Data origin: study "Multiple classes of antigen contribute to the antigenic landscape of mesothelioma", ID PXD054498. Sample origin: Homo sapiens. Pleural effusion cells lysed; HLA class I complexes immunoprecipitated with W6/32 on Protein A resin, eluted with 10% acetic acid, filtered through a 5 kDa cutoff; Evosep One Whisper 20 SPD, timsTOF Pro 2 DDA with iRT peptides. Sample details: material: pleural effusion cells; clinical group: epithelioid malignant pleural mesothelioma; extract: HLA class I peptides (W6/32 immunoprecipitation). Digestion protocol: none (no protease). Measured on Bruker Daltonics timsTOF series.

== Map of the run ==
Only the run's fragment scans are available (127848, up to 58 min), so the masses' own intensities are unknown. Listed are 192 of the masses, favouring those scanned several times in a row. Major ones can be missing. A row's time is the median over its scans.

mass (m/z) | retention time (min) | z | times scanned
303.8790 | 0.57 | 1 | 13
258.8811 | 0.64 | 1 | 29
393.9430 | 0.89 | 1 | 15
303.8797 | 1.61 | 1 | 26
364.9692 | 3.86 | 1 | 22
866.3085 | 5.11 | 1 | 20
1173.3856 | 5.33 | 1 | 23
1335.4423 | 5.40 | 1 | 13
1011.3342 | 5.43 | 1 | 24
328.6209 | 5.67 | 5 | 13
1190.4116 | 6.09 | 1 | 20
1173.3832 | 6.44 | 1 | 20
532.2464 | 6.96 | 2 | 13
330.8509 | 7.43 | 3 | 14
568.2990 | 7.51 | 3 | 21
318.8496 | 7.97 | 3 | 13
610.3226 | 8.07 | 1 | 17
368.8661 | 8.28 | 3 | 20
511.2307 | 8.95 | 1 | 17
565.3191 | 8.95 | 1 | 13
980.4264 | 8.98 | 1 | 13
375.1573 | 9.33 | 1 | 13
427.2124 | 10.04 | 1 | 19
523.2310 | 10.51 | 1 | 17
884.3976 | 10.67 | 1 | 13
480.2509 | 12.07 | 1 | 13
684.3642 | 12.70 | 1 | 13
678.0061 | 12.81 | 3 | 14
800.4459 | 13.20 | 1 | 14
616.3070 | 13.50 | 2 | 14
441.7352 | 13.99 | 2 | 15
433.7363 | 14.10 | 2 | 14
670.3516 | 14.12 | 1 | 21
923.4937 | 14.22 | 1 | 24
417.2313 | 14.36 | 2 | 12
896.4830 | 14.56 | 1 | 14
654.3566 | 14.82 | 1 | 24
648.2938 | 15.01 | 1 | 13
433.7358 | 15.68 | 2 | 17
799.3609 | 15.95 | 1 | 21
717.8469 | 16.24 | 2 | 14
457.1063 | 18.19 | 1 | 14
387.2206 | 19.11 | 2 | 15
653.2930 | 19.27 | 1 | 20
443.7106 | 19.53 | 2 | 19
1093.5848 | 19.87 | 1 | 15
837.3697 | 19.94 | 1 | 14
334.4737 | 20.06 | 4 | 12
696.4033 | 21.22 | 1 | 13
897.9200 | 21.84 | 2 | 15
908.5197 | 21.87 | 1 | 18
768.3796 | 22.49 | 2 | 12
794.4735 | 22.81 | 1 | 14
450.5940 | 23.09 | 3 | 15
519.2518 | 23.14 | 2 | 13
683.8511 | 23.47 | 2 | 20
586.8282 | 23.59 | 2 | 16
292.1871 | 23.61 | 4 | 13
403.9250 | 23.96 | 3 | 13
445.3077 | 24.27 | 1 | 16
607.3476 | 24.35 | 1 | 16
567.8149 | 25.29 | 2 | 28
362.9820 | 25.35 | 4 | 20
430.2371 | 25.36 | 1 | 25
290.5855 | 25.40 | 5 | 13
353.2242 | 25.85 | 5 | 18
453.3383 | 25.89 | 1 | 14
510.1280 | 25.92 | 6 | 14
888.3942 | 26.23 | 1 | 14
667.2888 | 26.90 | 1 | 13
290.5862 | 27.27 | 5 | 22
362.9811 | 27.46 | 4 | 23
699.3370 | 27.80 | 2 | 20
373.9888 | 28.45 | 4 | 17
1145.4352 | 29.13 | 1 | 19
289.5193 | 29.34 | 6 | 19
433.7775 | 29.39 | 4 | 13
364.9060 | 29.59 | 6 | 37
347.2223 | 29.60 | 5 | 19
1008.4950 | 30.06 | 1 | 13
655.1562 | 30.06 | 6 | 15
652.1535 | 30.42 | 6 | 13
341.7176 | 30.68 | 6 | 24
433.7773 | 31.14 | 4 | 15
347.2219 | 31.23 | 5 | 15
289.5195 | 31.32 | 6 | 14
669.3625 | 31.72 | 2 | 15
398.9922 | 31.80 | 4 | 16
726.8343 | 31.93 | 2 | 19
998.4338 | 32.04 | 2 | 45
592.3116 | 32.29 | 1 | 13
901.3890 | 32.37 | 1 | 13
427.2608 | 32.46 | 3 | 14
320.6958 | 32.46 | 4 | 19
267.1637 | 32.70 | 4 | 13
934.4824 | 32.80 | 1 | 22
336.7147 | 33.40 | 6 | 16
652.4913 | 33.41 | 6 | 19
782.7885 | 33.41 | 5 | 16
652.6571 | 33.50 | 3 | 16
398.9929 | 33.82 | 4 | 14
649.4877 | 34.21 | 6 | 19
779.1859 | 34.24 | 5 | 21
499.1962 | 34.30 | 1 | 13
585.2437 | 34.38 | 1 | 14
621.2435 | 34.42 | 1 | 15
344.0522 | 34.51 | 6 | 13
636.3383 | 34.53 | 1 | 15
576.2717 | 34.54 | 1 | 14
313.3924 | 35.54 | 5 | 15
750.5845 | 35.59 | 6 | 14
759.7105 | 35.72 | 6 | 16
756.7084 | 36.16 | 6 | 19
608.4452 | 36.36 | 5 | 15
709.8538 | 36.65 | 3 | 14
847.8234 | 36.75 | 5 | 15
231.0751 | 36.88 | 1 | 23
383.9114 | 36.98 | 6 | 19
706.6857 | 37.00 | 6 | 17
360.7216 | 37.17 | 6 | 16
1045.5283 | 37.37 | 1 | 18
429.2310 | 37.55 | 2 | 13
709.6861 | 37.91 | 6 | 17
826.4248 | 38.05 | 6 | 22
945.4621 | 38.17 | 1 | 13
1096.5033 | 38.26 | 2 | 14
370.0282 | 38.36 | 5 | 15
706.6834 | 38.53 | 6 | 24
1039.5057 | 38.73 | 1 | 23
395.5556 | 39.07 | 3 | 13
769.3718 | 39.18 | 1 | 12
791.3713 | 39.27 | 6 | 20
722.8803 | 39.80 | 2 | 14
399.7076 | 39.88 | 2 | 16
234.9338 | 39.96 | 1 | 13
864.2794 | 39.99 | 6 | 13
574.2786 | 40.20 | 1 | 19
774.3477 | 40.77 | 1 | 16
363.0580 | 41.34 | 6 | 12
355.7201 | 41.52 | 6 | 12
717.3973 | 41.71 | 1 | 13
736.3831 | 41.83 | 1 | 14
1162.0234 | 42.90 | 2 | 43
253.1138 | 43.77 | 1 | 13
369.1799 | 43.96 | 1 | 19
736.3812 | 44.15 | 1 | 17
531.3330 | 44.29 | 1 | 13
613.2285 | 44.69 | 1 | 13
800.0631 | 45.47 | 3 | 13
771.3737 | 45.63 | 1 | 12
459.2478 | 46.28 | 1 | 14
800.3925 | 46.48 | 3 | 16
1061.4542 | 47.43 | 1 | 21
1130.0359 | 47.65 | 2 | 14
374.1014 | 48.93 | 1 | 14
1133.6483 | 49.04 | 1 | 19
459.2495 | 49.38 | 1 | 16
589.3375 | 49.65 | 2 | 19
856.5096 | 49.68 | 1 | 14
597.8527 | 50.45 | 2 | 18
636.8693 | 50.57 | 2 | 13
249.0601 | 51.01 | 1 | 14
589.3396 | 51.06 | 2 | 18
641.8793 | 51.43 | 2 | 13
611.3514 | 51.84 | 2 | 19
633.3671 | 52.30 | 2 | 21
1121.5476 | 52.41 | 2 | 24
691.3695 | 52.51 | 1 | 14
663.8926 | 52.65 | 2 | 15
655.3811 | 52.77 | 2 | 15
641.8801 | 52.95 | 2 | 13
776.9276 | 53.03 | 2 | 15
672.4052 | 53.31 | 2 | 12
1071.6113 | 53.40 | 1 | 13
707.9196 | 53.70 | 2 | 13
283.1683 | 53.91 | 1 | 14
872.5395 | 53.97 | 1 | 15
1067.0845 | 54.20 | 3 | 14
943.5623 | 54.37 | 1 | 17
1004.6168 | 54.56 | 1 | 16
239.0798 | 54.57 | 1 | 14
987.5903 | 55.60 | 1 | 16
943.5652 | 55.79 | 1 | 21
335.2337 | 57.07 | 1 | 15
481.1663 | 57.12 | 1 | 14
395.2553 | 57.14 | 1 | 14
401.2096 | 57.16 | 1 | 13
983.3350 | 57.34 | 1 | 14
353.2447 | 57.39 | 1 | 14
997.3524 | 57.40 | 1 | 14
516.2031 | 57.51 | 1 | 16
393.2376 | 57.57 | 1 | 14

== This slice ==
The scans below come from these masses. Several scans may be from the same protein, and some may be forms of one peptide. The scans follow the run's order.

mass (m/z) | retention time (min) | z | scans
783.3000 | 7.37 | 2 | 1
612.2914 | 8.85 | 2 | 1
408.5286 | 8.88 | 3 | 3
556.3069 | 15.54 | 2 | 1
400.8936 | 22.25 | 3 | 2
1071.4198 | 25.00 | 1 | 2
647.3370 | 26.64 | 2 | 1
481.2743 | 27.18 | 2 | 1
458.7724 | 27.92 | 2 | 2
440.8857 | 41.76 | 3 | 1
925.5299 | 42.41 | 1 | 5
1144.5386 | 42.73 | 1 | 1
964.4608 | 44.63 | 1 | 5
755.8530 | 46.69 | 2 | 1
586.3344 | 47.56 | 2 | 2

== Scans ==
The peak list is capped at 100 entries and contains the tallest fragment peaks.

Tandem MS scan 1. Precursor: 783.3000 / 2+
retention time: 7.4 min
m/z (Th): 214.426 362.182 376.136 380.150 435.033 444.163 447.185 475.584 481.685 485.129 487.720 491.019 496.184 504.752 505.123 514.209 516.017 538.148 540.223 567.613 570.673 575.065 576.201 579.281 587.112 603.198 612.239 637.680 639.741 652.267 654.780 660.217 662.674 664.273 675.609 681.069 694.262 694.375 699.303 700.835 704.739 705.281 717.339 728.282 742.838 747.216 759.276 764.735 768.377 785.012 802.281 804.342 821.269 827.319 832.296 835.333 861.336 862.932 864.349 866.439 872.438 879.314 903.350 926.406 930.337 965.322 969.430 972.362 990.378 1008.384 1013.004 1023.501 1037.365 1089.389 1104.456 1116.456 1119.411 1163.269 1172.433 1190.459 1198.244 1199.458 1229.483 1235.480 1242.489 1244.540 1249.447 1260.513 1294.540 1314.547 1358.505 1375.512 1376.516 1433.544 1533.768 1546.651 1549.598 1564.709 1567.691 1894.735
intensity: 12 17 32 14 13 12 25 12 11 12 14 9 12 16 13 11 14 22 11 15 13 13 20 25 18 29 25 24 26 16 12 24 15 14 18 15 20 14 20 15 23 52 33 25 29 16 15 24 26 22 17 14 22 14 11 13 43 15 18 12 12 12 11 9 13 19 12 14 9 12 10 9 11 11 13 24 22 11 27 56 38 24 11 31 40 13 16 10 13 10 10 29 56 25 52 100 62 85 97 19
Labelled peaks:
* 376.136 = y4
* 447.185 = y5
* 705.281 = y7
* 861.336 = b7
* 990.378 = b8
* 1119.411 = b9
* 1190.459 = b10
* 1376.516 = b12
* 1433.544 = b13
* 802.281 = y8-H2O
* 930.337 = y9-H2O
* 728.282 = b6-H2O
* 972.362 = b8-H2O
* 1172.433 = b10-H2O
* 1229.483 = b11-H2O
* 1358.505 = b12-H2O
Peptide: WTSDQQDEEAGEGN [high]

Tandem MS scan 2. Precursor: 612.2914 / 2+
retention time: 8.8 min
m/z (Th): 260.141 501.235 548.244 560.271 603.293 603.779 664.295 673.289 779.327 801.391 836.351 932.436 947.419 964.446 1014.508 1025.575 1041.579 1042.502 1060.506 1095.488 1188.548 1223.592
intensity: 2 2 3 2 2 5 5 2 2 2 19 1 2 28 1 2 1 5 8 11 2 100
Labelled peaks:
* 501.235 = y3
* 664.295 = y4
* 779.327 = y5
* 836.351 = y6
* 964.446 = y7
* 1095.488 = y8
* 548.244 = y8(2+)
* 260.141 = b2
* 560.271 = b5
* 1042.502 = b8
* 947.419 = y7-NH3
* 1014.508 = a8
* 603.293 = p-H2O(2+)
* 603.779 = p-NH3(2+)
Peptide: KMKGDYYRY [very high]

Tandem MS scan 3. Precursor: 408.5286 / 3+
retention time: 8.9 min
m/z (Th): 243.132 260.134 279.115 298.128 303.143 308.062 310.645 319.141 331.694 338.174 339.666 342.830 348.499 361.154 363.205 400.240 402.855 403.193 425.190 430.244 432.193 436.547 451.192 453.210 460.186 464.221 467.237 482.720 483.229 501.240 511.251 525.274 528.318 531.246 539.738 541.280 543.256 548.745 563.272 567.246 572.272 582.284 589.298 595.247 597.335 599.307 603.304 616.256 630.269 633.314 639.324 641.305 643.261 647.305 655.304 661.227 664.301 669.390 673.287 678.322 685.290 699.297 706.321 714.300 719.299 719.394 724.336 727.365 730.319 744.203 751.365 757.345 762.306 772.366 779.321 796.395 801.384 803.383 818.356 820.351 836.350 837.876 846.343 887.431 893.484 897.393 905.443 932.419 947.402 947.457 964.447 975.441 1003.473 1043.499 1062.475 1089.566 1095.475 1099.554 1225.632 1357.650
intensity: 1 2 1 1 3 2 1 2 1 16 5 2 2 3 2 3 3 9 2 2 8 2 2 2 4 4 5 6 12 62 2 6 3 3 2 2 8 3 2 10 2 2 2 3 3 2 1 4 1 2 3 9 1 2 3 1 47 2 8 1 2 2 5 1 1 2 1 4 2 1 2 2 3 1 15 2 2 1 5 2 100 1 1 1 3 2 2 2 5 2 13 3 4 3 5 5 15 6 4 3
The same neutral mass as scan 2, at another charge and at about the same time. Recurring here: that scan's b2, y3, y4, y5, y6, y7 and y8.
Labelled peaks:
* 338.174 = y2
* 501.240 = y3
* 664.301 = y4
* 779.321 = y5
* 836.350 = y6
* 964.447 = y7
* 482.720 = y7(2+)
* 1095.475 = y8
* 260.134 = b2
* 483.229 = y3-H2O
* 762.306 = y5-NH3
* 818.356 = y6-H2O
* 947.402 = y7-NH3
* 539.738 = y8-NH3(2+)
* 543.256 = b5-NH3
* 706.321 = b6-NH3
* 402.855 = p-NH3(3+)
Peptide: KMKGDYYRY [very high]

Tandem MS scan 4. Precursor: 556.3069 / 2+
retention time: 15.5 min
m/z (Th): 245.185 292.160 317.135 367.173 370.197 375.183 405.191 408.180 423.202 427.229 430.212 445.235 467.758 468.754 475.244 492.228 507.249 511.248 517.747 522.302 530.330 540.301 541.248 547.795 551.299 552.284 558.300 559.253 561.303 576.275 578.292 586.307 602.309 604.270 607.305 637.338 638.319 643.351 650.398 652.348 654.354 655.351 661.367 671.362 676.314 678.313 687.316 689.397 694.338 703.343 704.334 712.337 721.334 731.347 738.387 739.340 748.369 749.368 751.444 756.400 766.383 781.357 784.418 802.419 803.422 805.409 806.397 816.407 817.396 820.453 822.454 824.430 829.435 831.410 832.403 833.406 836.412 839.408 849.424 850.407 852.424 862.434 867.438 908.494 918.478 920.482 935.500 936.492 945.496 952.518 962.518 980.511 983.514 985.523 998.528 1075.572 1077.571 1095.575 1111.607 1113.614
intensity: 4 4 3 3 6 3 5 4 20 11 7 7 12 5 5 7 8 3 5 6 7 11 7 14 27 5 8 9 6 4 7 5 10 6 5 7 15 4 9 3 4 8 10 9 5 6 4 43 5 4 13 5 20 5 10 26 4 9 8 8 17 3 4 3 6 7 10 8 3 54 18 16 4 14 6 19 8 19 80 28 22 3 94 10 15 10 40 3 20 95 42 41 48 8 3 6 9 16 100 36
Labelled peaks:
* 245.185 = y2
* 561.303 = y5
* 689.397 = y6
* 820.453 = y7
* 983.514 = y8
* 292.160 = b2
* 423.202 = b3
* 551.299 = b4
* 638.319 = b5
* 766.383 = b6
* 867.438 = b7
* 980.511 = b8
* 802.419 = y7-H2O
* 803.422 = y7-NH3
* 405.191 = b3-H2O
* 748.369 = b6-H2O
* 749.368 = b6-NH3
* 375.183 = b6-NH3(2+)
* 849.424 = b7-H2O
* 850.407 = b7-NH3
* 962.518 = b8-H2O
* 738.387 = a6
* 952.518 = a8
* 547.795 = p-NH3(2+)
* 1111.607 = p
* 445.235 = internal-KSQT
Peptide: KYMKSQTIL [very high]

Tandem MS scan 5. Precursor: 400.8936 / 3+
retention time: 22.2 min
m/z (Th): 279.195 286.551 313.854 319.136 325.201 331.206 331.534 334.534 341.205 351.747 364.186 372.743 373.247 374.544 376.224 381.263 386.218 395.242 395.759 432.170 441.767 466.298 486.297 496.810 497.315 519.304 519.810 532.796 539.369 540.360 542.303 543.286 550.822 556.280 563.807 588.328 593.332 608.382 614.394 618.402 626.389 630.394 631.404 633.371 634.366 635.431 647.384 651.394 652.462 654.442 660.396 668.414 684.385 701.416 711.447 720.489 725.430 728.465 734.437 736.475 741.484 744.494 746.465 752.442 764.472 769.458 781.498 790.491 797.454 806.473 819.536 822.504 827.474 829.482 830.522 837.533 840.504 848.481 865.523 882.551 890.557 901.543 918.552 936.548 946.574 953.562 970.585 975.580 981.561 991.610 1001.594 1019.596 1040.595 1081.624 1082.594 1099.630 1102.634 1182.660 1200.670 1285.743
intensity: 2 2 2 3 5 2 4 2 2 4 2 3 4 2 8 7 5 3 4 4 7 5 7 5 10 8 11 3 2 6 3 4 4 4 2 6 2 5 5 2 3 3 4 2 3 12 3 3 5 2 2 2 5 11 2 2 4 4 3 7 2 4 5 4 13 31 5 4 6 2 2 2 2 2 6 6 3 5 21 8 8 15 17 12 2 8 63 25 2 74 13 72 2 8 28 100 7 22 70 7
Labelled peaks:
* 319.136 = y2
* 588.328 = y4
* 701.416 = y5
* 970.585 = y7
* 1099.630 = y8
* 769.458 = b6
* 882.551 = b7
* 441.767 = b7(2+)
* 1019.596 = b8
* 684.385 = y5-NH3
* 953.562 = y7-NH3
* 1081.624 = y8-H2O
* 1082.594 = y8-NH3
* 752.442 = b6-NH3
* 376.224 = b6-H2O(2+)
* 865.523 = b7-NH3
* 1001.594 = b8-H2O
* 991.610 = a8
* 1200.670 = p
* 539.369 = internal-IRLR
Peptide: TEIRLRLHY [very high]

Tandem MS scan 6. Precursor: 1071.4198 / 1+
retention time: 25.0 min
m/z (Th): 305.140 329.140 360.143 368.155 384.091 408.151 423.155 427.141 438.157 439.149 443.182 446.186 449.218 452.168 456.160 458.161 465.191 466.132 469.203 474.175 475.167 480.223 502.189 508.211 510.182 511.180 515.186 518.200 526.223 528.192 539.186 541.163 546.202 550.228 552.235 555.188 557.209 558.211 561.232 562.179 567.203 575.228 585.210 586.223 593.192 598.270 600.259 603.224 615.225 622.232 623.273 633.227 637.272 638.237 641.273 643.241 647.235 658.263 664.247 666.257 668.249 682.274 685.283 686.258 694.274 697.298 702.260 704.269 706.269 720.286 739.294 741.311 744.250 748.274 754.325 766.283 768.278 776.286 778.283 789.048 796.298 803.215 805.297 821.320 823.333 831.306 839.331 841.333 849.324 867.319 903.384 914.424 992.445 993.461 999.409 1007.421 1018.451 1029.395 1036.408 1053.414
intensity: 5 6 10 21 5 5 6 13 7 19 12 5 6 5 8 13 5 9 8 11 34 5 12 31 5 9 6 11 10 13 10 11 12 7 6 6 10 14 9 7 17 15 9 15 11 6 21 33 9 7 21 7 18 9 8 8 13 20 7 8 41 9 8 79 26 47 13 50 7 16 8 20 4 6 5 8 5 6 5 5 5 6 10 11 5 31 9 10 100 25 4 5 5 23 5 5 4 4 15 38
Labelled peaks:
* 368.155 = y2
* 469.203 = y3
* 526.223 = y4
* 841.333 = y7
* 360.143 = b3
* 475.167 = b4
* 546.202 = b5
* 603.224 = b6
* 704.269 = b7
* 867.319 = b8
* 508.211 = y4-H2O
* 694.274 = y6-H2O
* 823.333 = y7-H2O
* 528.192 = b5-H2O
* 585.210 = b6-H2O
* 686.258 = b7-H2O
* 849.324 = b8-H2O
* 518.200 = a5
* 575.228 = a6
* 839.331 = a8
* 1053.414 = p-H2O
Peptide: TEEDAGTYW [very high]

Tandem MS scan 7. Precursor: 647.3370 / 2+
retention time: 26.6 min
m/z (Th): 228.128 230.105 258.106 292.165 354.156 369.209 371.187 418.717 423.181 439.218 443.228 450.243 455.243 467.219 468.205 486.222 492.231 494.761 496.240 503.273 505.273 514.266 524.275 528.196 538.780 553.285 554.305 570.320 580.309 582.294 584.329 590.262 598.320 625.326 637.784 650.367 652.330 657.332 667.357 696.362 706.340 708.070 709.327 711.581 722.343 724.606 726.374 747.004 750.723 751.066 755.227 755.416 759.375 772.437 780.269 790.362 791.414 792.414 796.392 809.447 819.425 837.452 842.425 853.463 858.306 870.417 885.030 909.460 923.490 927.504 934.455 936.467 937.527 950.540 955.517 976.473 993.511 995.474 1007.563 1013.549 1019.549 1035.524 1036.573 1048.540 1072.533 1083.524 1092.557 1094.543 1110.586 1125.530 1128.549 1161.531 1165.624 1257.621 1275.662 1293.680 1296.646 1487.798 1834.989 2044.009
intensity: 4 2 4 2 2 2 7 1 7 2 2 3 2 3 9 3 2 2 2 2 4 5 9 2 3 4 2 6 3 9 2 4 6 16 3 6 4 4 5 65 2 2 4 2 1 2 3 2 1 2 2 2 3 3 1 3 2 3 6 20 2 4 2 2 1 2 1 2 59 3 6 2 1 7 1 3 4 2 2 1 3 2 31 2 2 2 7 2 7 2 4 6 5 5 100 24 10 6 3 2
Labelled peaks:
* 524.275 = y4
* 625.326 = y5
* 696.362 = y6
* 809.447 = y7
* 923.490 = y8
* 1036.573 = y9
* 1165.624 = y10
* 258.106 = b2
* 371.187 = b3
* 598.320 = b5
* 792.414 = y7-NH3
* 1019.549 = y9-NH3
* 467.219 = b4-H2O
* 468.205 = b4-NH3
* 580.309 = b5-H2O
* 652.330 = b6-NH3
* 909.460 = b8-NH3
* 455.243 = b8-NH3(2+)
* 505.273 = b9-H2O(2+)
* 1110.586 = b10-H2O
* 570.320 = a5
* 1293.680 = p
* 228.128 = internal-IN
Peptide: QEINIATRTTF [very high]

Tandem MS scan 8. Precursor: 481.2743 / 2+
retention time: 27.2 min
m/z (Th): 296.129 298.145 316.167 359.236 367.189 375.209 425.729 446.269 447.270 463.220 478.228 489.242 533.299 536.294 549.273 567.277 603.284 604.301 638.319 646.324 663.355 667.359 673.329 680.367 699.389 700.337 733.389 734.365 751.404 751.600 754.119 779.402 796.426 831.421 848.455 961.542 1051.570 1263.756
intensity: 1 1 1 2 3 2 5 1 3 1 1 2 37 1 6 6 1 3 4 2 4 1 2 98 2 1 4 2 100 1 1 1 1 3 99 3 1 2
Labelled peaks:
* 359.236 = y3
* 446.269 = y4
* 533.299 = y5
* 680.367 = y6
* 751.404 = y7
* 848.455 = y8
* 733.389 = y7-H2O
* 831.421 = y8-NH3
* 961.542 = p
* 316.167 = internal-PAF
* 646.324 = internal-PAFSSR
Peptide: IPAFSSRAL [very high]

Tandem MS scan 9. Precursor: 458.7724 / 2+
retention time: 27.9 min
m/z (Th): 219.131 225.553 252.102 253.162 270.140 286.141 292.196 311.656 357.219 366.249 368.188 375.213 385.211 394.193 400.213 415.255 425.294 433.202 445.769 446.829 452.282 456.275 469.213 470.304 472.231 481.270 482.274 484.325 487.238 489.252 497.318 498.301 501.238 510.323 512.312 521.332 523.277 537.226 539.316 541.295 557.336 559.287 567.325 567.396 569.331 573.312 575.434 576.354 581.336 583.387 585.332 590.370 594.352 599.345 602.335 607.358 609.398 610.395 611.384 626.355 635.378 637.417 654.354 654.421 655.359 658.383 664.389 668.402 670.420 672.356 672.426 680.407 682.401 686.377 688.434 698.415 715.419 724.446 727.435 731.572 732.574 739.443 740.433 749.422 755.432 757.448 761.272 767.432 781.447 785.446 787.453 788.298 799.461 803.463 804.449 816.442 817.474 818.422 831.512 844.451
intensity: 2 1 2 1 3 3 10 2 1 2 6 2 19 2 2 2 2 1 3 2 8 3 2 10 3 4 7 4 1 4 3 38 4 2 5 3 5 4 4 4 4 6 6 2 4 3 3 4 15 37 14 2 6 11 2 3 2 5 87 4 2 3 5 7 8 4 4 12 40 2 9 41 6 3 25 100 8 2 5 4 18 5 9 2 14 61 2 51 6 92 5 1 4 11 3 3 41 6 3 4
Labelled peaks:
* 219.131 = y2
* 688.434 = y6
* 817.474 = y7
* 498.301 = b4
* 611.384 = b5
* 698.415 = b6
* 785.446 = b7
* 670.420 = y6-H2O
* 799.461 = y7-H2O
* 368.188 = b3-NH3
* 481.270 = b4-NH3
* 594.352 = b5-NH3
* 680.407 = b6-H2O
* 767.432 = b7-H2O
* 357.219 = a3
* 470.304 = a4
* 583.387 = a5
* 757.448 = a7
* 512.312 = internal-ERLI
Peptide: VERLISSL [high]; else DLRLLSSL [very low]
Another sequence also explains some of the peaks.

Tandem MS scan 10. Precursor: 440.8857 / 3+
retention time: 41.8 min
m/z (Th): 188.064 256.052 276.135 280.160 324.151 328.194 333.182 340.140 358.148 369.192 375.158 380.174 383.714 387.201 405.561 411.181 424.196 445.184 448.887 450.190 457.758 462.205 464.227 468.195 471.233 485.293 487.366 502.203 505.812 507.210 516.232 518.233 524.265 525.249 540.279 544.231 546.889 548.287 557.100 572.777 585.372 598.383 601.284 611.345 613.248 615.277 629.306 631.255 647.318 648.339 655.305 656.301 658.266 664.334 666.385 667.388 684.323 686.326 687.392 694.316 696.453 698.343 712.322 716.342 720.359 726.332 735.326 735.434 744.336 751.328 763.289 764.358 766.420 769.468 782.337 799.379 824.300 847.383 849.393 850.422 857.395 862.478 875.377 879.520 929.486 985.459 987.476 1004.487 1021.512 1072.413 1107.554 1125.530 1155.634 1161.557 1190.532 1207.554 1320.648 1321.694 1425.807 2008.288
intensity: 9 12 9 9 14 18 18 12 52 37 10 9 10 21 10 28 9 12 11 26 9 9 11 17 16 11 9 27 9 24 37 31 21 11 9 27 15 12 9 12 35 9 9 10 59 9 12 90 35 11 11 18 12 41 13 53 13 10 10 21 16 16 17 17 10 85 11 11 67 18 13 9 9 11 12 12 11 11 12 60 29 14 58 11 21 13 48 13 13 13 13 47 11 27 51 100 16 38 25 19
Labelled peaks:
* 333.182 = y2
* 464.227 = y3
* 664.334 = y5
* 850.422 = y6
* 987.476 = y7
* 1207.554 = y9
* 471.233 = b4
* 744.336 = b6
* 647.318 = y5-NH3
* 1190.532 = y9-NH3
* 726.332 = b6-H2O
* 716.342 = a6
* 1320.648 = p
* 358.148 = internal-YGH
* 369.192 = internal-WSI-H2O
* 387.201 = internal-WSI
* 468.195 = internal-GHWS
* 518.233 = internal-WSIM
* 544.231 = internal-YGHW
Peptide: IYGHWSIMKW [very high]

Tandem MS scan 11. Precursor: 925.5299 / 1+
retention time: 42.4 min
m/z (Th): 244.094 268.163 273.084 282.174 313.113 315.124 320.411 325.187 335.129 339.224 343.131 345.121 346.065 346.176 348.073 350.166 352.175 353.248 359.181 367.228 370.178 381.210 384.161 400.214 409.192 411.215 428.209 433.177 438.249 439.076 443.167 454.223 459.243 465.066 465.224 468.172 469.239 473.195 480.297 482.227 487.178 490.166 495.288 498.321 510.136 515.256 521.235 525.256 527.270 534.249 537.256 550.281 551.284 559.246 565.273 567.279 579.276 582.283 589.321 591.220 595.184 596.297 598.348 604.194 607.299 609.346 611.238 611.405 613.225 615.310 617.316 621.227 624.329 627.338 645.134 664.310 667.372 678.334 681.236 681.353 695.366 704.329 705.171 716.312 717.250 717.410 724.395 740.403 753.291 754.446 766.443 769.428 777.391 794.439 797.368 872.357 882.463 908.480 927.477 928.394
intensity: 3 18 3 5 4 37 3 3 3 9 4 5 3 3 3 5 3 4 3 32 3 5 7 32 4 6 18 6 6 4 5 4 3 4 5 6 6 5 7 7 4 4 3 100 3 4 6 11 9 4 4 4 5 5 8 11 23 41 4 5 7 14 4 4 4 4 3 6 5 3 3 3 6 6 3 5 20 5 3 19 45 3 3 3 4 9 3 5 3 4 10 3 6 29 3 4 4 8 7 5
Labelled peaks:
* 498.321 = y5
* 611.405 = y6
* 315.124 = b3
* 428.209 = b4
* 525.256 = b5
* 596.297 = b6
* 695.366 = b7
* 794.439 = b8
* 579.276 = b6-NH3
* 678.334 = b7-NH3
* 777.391 = b8-NH3
* 400.214 = a4
* 667.372 = a7
* 766.443 = a8
* 908.480 = p-NH3
* 268.163 = internal-PAV
* 282.174 = internal-IPA
* 325.187 = internal-NIP
* 367.228 = internal-PAVV
* 454.223 = internal-ENIP
Peptide: AENIPAVVI [very high]

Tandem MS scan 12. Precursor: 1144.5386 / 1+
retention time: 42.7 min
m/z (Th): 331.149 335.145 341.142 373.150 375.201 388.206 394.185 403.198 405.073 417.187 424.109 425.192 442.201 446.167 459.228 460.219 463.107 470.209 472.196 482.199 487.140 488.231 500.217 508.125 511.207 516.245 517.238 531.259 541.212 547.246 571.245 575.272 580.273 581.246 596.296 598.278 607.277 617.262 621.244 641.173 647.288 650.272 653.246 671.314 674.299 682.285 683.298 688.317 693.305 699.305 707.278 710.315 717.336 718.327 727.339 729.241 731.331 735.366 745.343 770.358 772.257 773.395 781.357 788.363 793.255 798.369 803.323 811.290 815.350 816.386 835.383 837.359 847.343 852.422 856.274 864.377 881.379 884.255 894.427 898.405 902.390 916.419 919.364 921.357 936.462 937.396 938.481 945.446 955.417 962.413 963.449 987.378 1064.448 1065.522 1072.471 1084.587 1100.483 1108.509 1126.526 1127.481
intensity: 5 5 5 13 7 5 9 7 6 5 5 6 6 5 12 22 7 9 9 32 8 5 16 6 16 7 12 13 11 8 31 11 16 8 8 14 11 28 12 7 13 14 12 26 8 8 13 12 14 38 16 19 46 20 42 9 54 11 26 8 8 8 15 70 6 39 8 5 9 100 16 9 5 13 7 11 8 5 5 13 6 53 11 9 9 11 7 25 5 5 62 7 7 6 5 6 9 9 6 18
Labelled peaks:
* 547.246 = y4
* 731.331 = y6
* 788.363 = y7
* 916.419 = y8
* 598.278 = b6
* 745.343 = b7
* 816.386 = b8
* 963.449 = b9
* 770.358 = y7-H2O
* 898.405 = y8-H2O
* 580.273 = b6-H2O
* 581.246 = b6-NH3
* 727.339 = b7-H2O
* 798.369 = b8-H2O
* 945.446 = b9-H2O
* 1126.526 = p-H2O
* 1127.481 = p-NH3
* 403.198 = internal-PSFA
Peptide: VEQGPSFAFY [high]

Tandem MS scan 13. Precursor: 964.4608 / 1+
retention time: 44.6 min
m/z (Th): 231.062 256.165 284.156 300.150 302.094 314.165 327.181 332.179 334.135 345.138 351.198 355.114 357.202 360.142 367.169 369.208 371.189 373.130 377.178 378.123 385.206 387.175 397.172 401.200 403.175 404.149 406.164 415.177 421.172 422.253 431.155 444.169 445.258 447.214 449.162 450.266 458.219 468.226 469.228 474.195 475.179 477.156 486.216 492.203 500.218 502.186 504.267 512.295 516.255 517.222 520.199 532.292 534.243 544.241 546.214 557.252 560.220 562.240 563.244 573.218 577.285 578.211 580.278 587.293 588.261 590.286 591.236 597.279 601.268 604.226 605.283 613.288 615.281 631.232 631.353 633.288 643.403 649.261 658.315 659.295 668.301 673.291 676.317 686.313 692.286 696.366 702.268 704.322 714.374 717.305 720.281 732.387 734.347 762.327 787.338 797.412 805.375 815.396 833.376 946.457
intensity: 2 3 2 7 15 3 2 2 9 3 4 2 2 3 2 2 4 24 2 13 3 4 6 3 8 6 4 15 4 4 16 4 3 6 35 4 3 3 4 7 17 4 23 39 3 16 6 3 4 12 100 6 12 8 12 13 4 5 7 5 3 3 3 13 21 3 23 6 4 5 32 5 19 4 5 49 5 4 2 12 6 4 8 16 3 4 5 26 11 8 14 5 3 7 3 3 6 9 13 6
Labelled peaks:
* 332.179 = y3
* 445.258 = y4
* 334.135 = b3
* 449.162 = b4
* 520.199 = b5
* 633.288 = b6
* 704.322 = b7
* 833.376 = b8
* 314.165 = y3-H2O
* 431.155 = b4-H2O
* 502.186 = b5-H2O
* 615.281 = b6-H2O
* 686.313 = b7-H2O
* 421.172 = a4
* 492.203 = a5
* 605.283 = a6
* 676.317 = a7
* 805.375 = a8
* 946.457 = p-H2O
* 256.165 = internal-AIA
* 300.150 = internal-DAI
* 302.094 = internal-DDA
* 371.189 = internal-DAIA
* 378.123 = internal-FDD
* 385.206 = internal-AIAE
* 415.177 = internal-DDAI
Peptide: AFDDAIAEL [very high]

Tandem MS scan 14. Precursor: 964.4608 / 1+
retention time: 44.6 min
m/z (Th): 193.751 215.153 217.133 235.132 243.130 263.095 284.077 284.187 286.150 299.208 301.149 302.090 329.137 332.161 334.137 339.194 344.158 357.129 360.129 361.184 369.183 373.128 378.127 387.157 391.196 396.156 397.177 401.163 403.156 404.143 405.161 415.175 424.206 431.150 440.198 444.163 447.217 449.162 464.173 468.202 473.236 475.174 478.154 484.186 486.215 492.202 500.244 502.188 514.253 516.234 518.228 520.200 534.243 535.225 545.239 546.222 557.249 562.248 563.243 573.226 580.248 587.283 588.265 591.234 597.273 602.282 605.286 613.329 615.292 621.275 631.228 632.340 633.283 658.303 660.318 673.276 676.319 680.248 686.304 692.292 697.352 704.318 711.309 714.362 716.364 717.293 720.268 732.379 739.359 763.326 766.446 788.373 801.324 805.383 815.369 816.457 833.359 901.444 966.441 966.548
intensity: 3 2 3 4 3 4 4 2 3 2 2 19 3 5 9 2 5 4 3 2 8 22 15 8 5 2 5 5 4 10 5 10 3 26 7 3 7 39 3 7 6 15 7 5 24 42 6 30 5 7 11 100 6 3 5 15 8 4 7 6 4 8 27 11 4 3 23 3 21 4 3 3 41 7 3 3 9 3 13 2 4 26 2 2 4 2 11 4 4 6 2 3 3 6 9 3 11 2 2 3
The same precursor as scan 13 and at about the same time. Recurring here: that scan's b3, b4, b5, b6, b7 and b8.
Labelled peaks:
* 334.137 = b3
* 449.162 = b4
* 520.200 = b5
* 633.283 = b6
* 704.318 = b7
* 833.359 = b8
* 243.130 = y2-H2O
* 431.150 = b4-H2O
* 502.188 = b5-H2O
* 686.304 = b7-H2O
* 492.202 = a5
* 605.286 = a6
* 676.319 = a7
* 302.090 = internal-DDA
* 378.127 = internal-FDD
* 415.175 = internal-DDAI
Peptide: AFDDAIAEL [very high]

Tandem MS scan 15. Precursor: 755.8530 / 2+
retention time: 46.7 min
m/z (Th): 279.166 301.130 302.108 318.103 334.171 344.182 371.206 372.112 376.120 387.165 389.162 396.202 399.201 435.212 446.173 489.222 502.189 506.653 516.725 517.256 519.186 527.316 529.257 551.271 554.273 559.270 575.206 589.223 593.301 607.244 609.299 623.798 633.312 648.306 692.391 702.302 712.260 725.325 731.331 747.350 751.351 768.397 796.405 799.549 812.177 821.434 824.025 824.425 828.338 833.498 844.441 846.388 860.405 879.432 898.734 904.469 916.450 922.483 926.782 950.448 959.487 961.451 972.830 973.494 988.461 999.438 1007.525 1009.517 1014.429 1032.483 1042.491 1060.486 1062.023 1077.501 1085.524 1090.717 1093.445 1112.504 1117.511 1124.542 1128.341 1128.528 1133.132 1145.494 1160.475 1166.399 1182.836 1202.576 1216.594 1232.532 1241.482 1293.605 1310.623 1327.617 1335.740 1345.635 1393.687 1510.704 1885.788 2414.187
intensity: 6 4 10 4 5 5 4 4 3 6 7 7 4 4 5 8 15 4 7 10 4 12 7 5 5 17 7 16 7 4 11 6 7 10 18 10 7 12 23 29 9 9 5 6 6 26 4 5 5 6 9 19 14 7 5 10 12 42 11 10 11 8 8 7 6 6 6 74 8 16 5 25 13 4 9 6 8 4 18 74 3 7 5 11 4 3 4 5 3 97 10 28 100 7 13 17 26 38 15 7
Labelled peaks:
* 279.166 = y2
* 692.391 = y6
* 821.434 = y7
* 922.483 = y8
* 1009.517 = y9
* 1124.542 = y10
* 1310.623 = y11
* 387.165 = b3
* 502.189 = b4
* 589.223 = b5
* 1060.486 = b9
* 1117.511 = b10
* 559.270 = b10(2+)
* 1232.532 = b11
* 1345.635 = b12
* 904.469 = y8-H2O
* 554.273 = y10-NH3(2+)
* 1293.605 = y11-NH3
* 1042.491 = b9-H2O
* 1327.617 = b12-H2O
* 1032.483 = a9
* 747.350 = p-NH3(2+)
* 1510.704 = p
* 302.108 = internal-WD
Peptide: AEWDSTEKIGDLF [very high]

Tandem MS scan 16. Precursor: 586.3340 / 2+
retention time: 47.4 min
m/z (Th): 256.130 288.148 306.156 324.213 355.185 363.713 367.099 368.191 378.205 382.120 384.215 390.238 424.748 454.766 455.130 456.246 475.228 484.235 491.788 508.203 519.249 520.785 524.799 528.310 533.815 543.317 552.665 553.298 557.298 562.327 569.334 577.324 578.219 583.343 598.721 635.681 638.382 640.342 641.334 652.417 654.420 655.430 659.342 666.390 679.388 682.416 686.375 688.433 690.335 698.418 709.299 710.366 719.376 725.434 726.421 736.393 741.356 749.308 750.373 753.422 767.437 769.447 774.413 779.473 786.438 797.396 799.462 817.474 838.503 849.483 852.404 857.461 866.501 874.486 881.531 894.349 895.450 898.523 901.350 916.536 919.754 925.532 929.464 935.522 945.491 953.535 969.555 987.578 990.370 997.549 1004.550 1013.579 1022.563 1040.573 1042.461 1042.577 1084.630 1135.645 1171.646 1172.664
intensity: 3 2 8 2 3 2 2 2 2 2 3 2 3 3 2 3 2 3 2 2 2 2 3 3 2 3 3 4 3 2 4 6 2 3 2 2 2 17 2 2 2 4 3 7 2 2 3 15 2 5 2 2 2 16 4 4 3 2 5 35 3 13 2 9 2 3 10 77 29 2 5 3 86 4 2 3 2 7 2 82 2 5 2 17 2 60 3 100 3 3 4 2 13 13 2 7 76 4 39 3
Relative to scan 9, this peptide measures about 255.12 Da heavier. The peaks in common include scan 9's y6 and y7. Moved by the same mass: that scan's b4 to 753.422 (b7 here), b5 to 866.501 (b8 here), b6 to 953.535 (b9 here), b7 to 1040.573 (b10 here).
Labelled peaks:
* 306.156 = y3
* 688.433 = y6
* 817.474 = y7
* 916.536 = y8
* 987.578 = y9
* 1084.630 = y10
* 256.130 = b3
* 355.185 = b4
* 484.235 = b5
* 640.342 = b6
* 753.422 = b7
* 866.501 = b8
* 953.535 = b9
* 1040.573 = b10
* 520.785 = b10(2+)
* 288.148 = y3-H2O
* 799.462 = y7-H2O
* 898.523 = y8-H2O
* 969.555 = y9-H2O
* 533.815 = y10-H2O(2+)
* 736.393 = b7-NH3
* 849.483 = b8-NH3
* 424.748 = b8-H2O(2+)
* 935.522 = b9-H2O
* 1022.563 = b10-H2O
* 456.246 = a5
* 725.434 = a7
* 838.503 = a8
* 925.532 = a9
* 577.324 = p-H2O(2+)
* 1171.646 = p
* 553.298 = internal-PAVER
* 666.390 = internal-PAVERL
* 1172.664 = p+i
Peptide: SPAVERLISSL [very high]

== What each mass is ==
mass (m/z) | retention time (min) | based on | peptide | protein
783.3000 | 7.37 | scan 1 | WTSDQQDEEAGEGN | YWHAH
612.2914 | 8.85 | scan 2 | KMKGDYYRY | YWHAH (or a close relative)
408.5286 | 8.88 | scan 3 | KMKGDYYRY | YWHAH (or a close relative)
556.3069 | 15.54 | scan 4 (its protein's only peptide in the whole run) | KYMKSQTIL | KAT7 (rests on one peptide)
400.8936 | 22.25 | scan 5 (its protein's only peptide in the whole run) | TEIRLRLHY | GPCPD1 (rests on one peptide)
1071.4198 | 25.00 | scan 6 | TEEDAGTYW | CD300C (or a close relative)
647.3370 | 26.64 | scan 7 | QEINIATRTTF | ARHGEF10L
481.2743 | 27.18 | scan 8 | IPAFSSRAL | ARHGEF10L
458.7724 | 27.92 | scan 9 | VERLISSL | ELAC2
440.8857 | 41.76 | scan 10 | IYGHWSIMKW | NDUFA13
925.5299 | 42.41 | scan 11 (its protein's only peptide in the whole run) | AENIPAVVI | SLC30A1 (rests on one peptide)
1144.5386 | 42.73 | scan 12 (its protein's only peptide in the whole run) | VEQGPSFAFY | NINJ1 (rests on one peptide)
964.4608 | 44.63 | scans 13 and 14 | AFDDAIAEL | YWHAH (or a close relative)
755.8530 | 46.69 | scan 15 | AEWDSTEKIGDLF | ARHGEF10L
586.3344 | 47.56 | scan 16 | SPAVERLISSL | ELAC2

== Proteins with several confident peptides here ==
- Scans 1, 2, 3, 13 and 14: 3 peptides of 14-3-3 protein eta (YWHAH, Q04917). These scans cover residues 125-133, 200-208 and 233-246 of its 246 residues. 2 of the peptides could also come from a close relative.
- Scans 7, 8 and 15: 3 peptides of Rho guanine nucleotide exchange factor 10-like protein (ARHGEF10L, Q9HCE6). These scans cover residues 385-397, 787-795 and 1048-1058 of its 1279 residues.
- Scans 9 and 16: 2 peptides of Zinc phosphodiesterase ELAC protein 2 (ELAC2, Q9BQ52). These scans cover residues 618-628 of its 826 residues.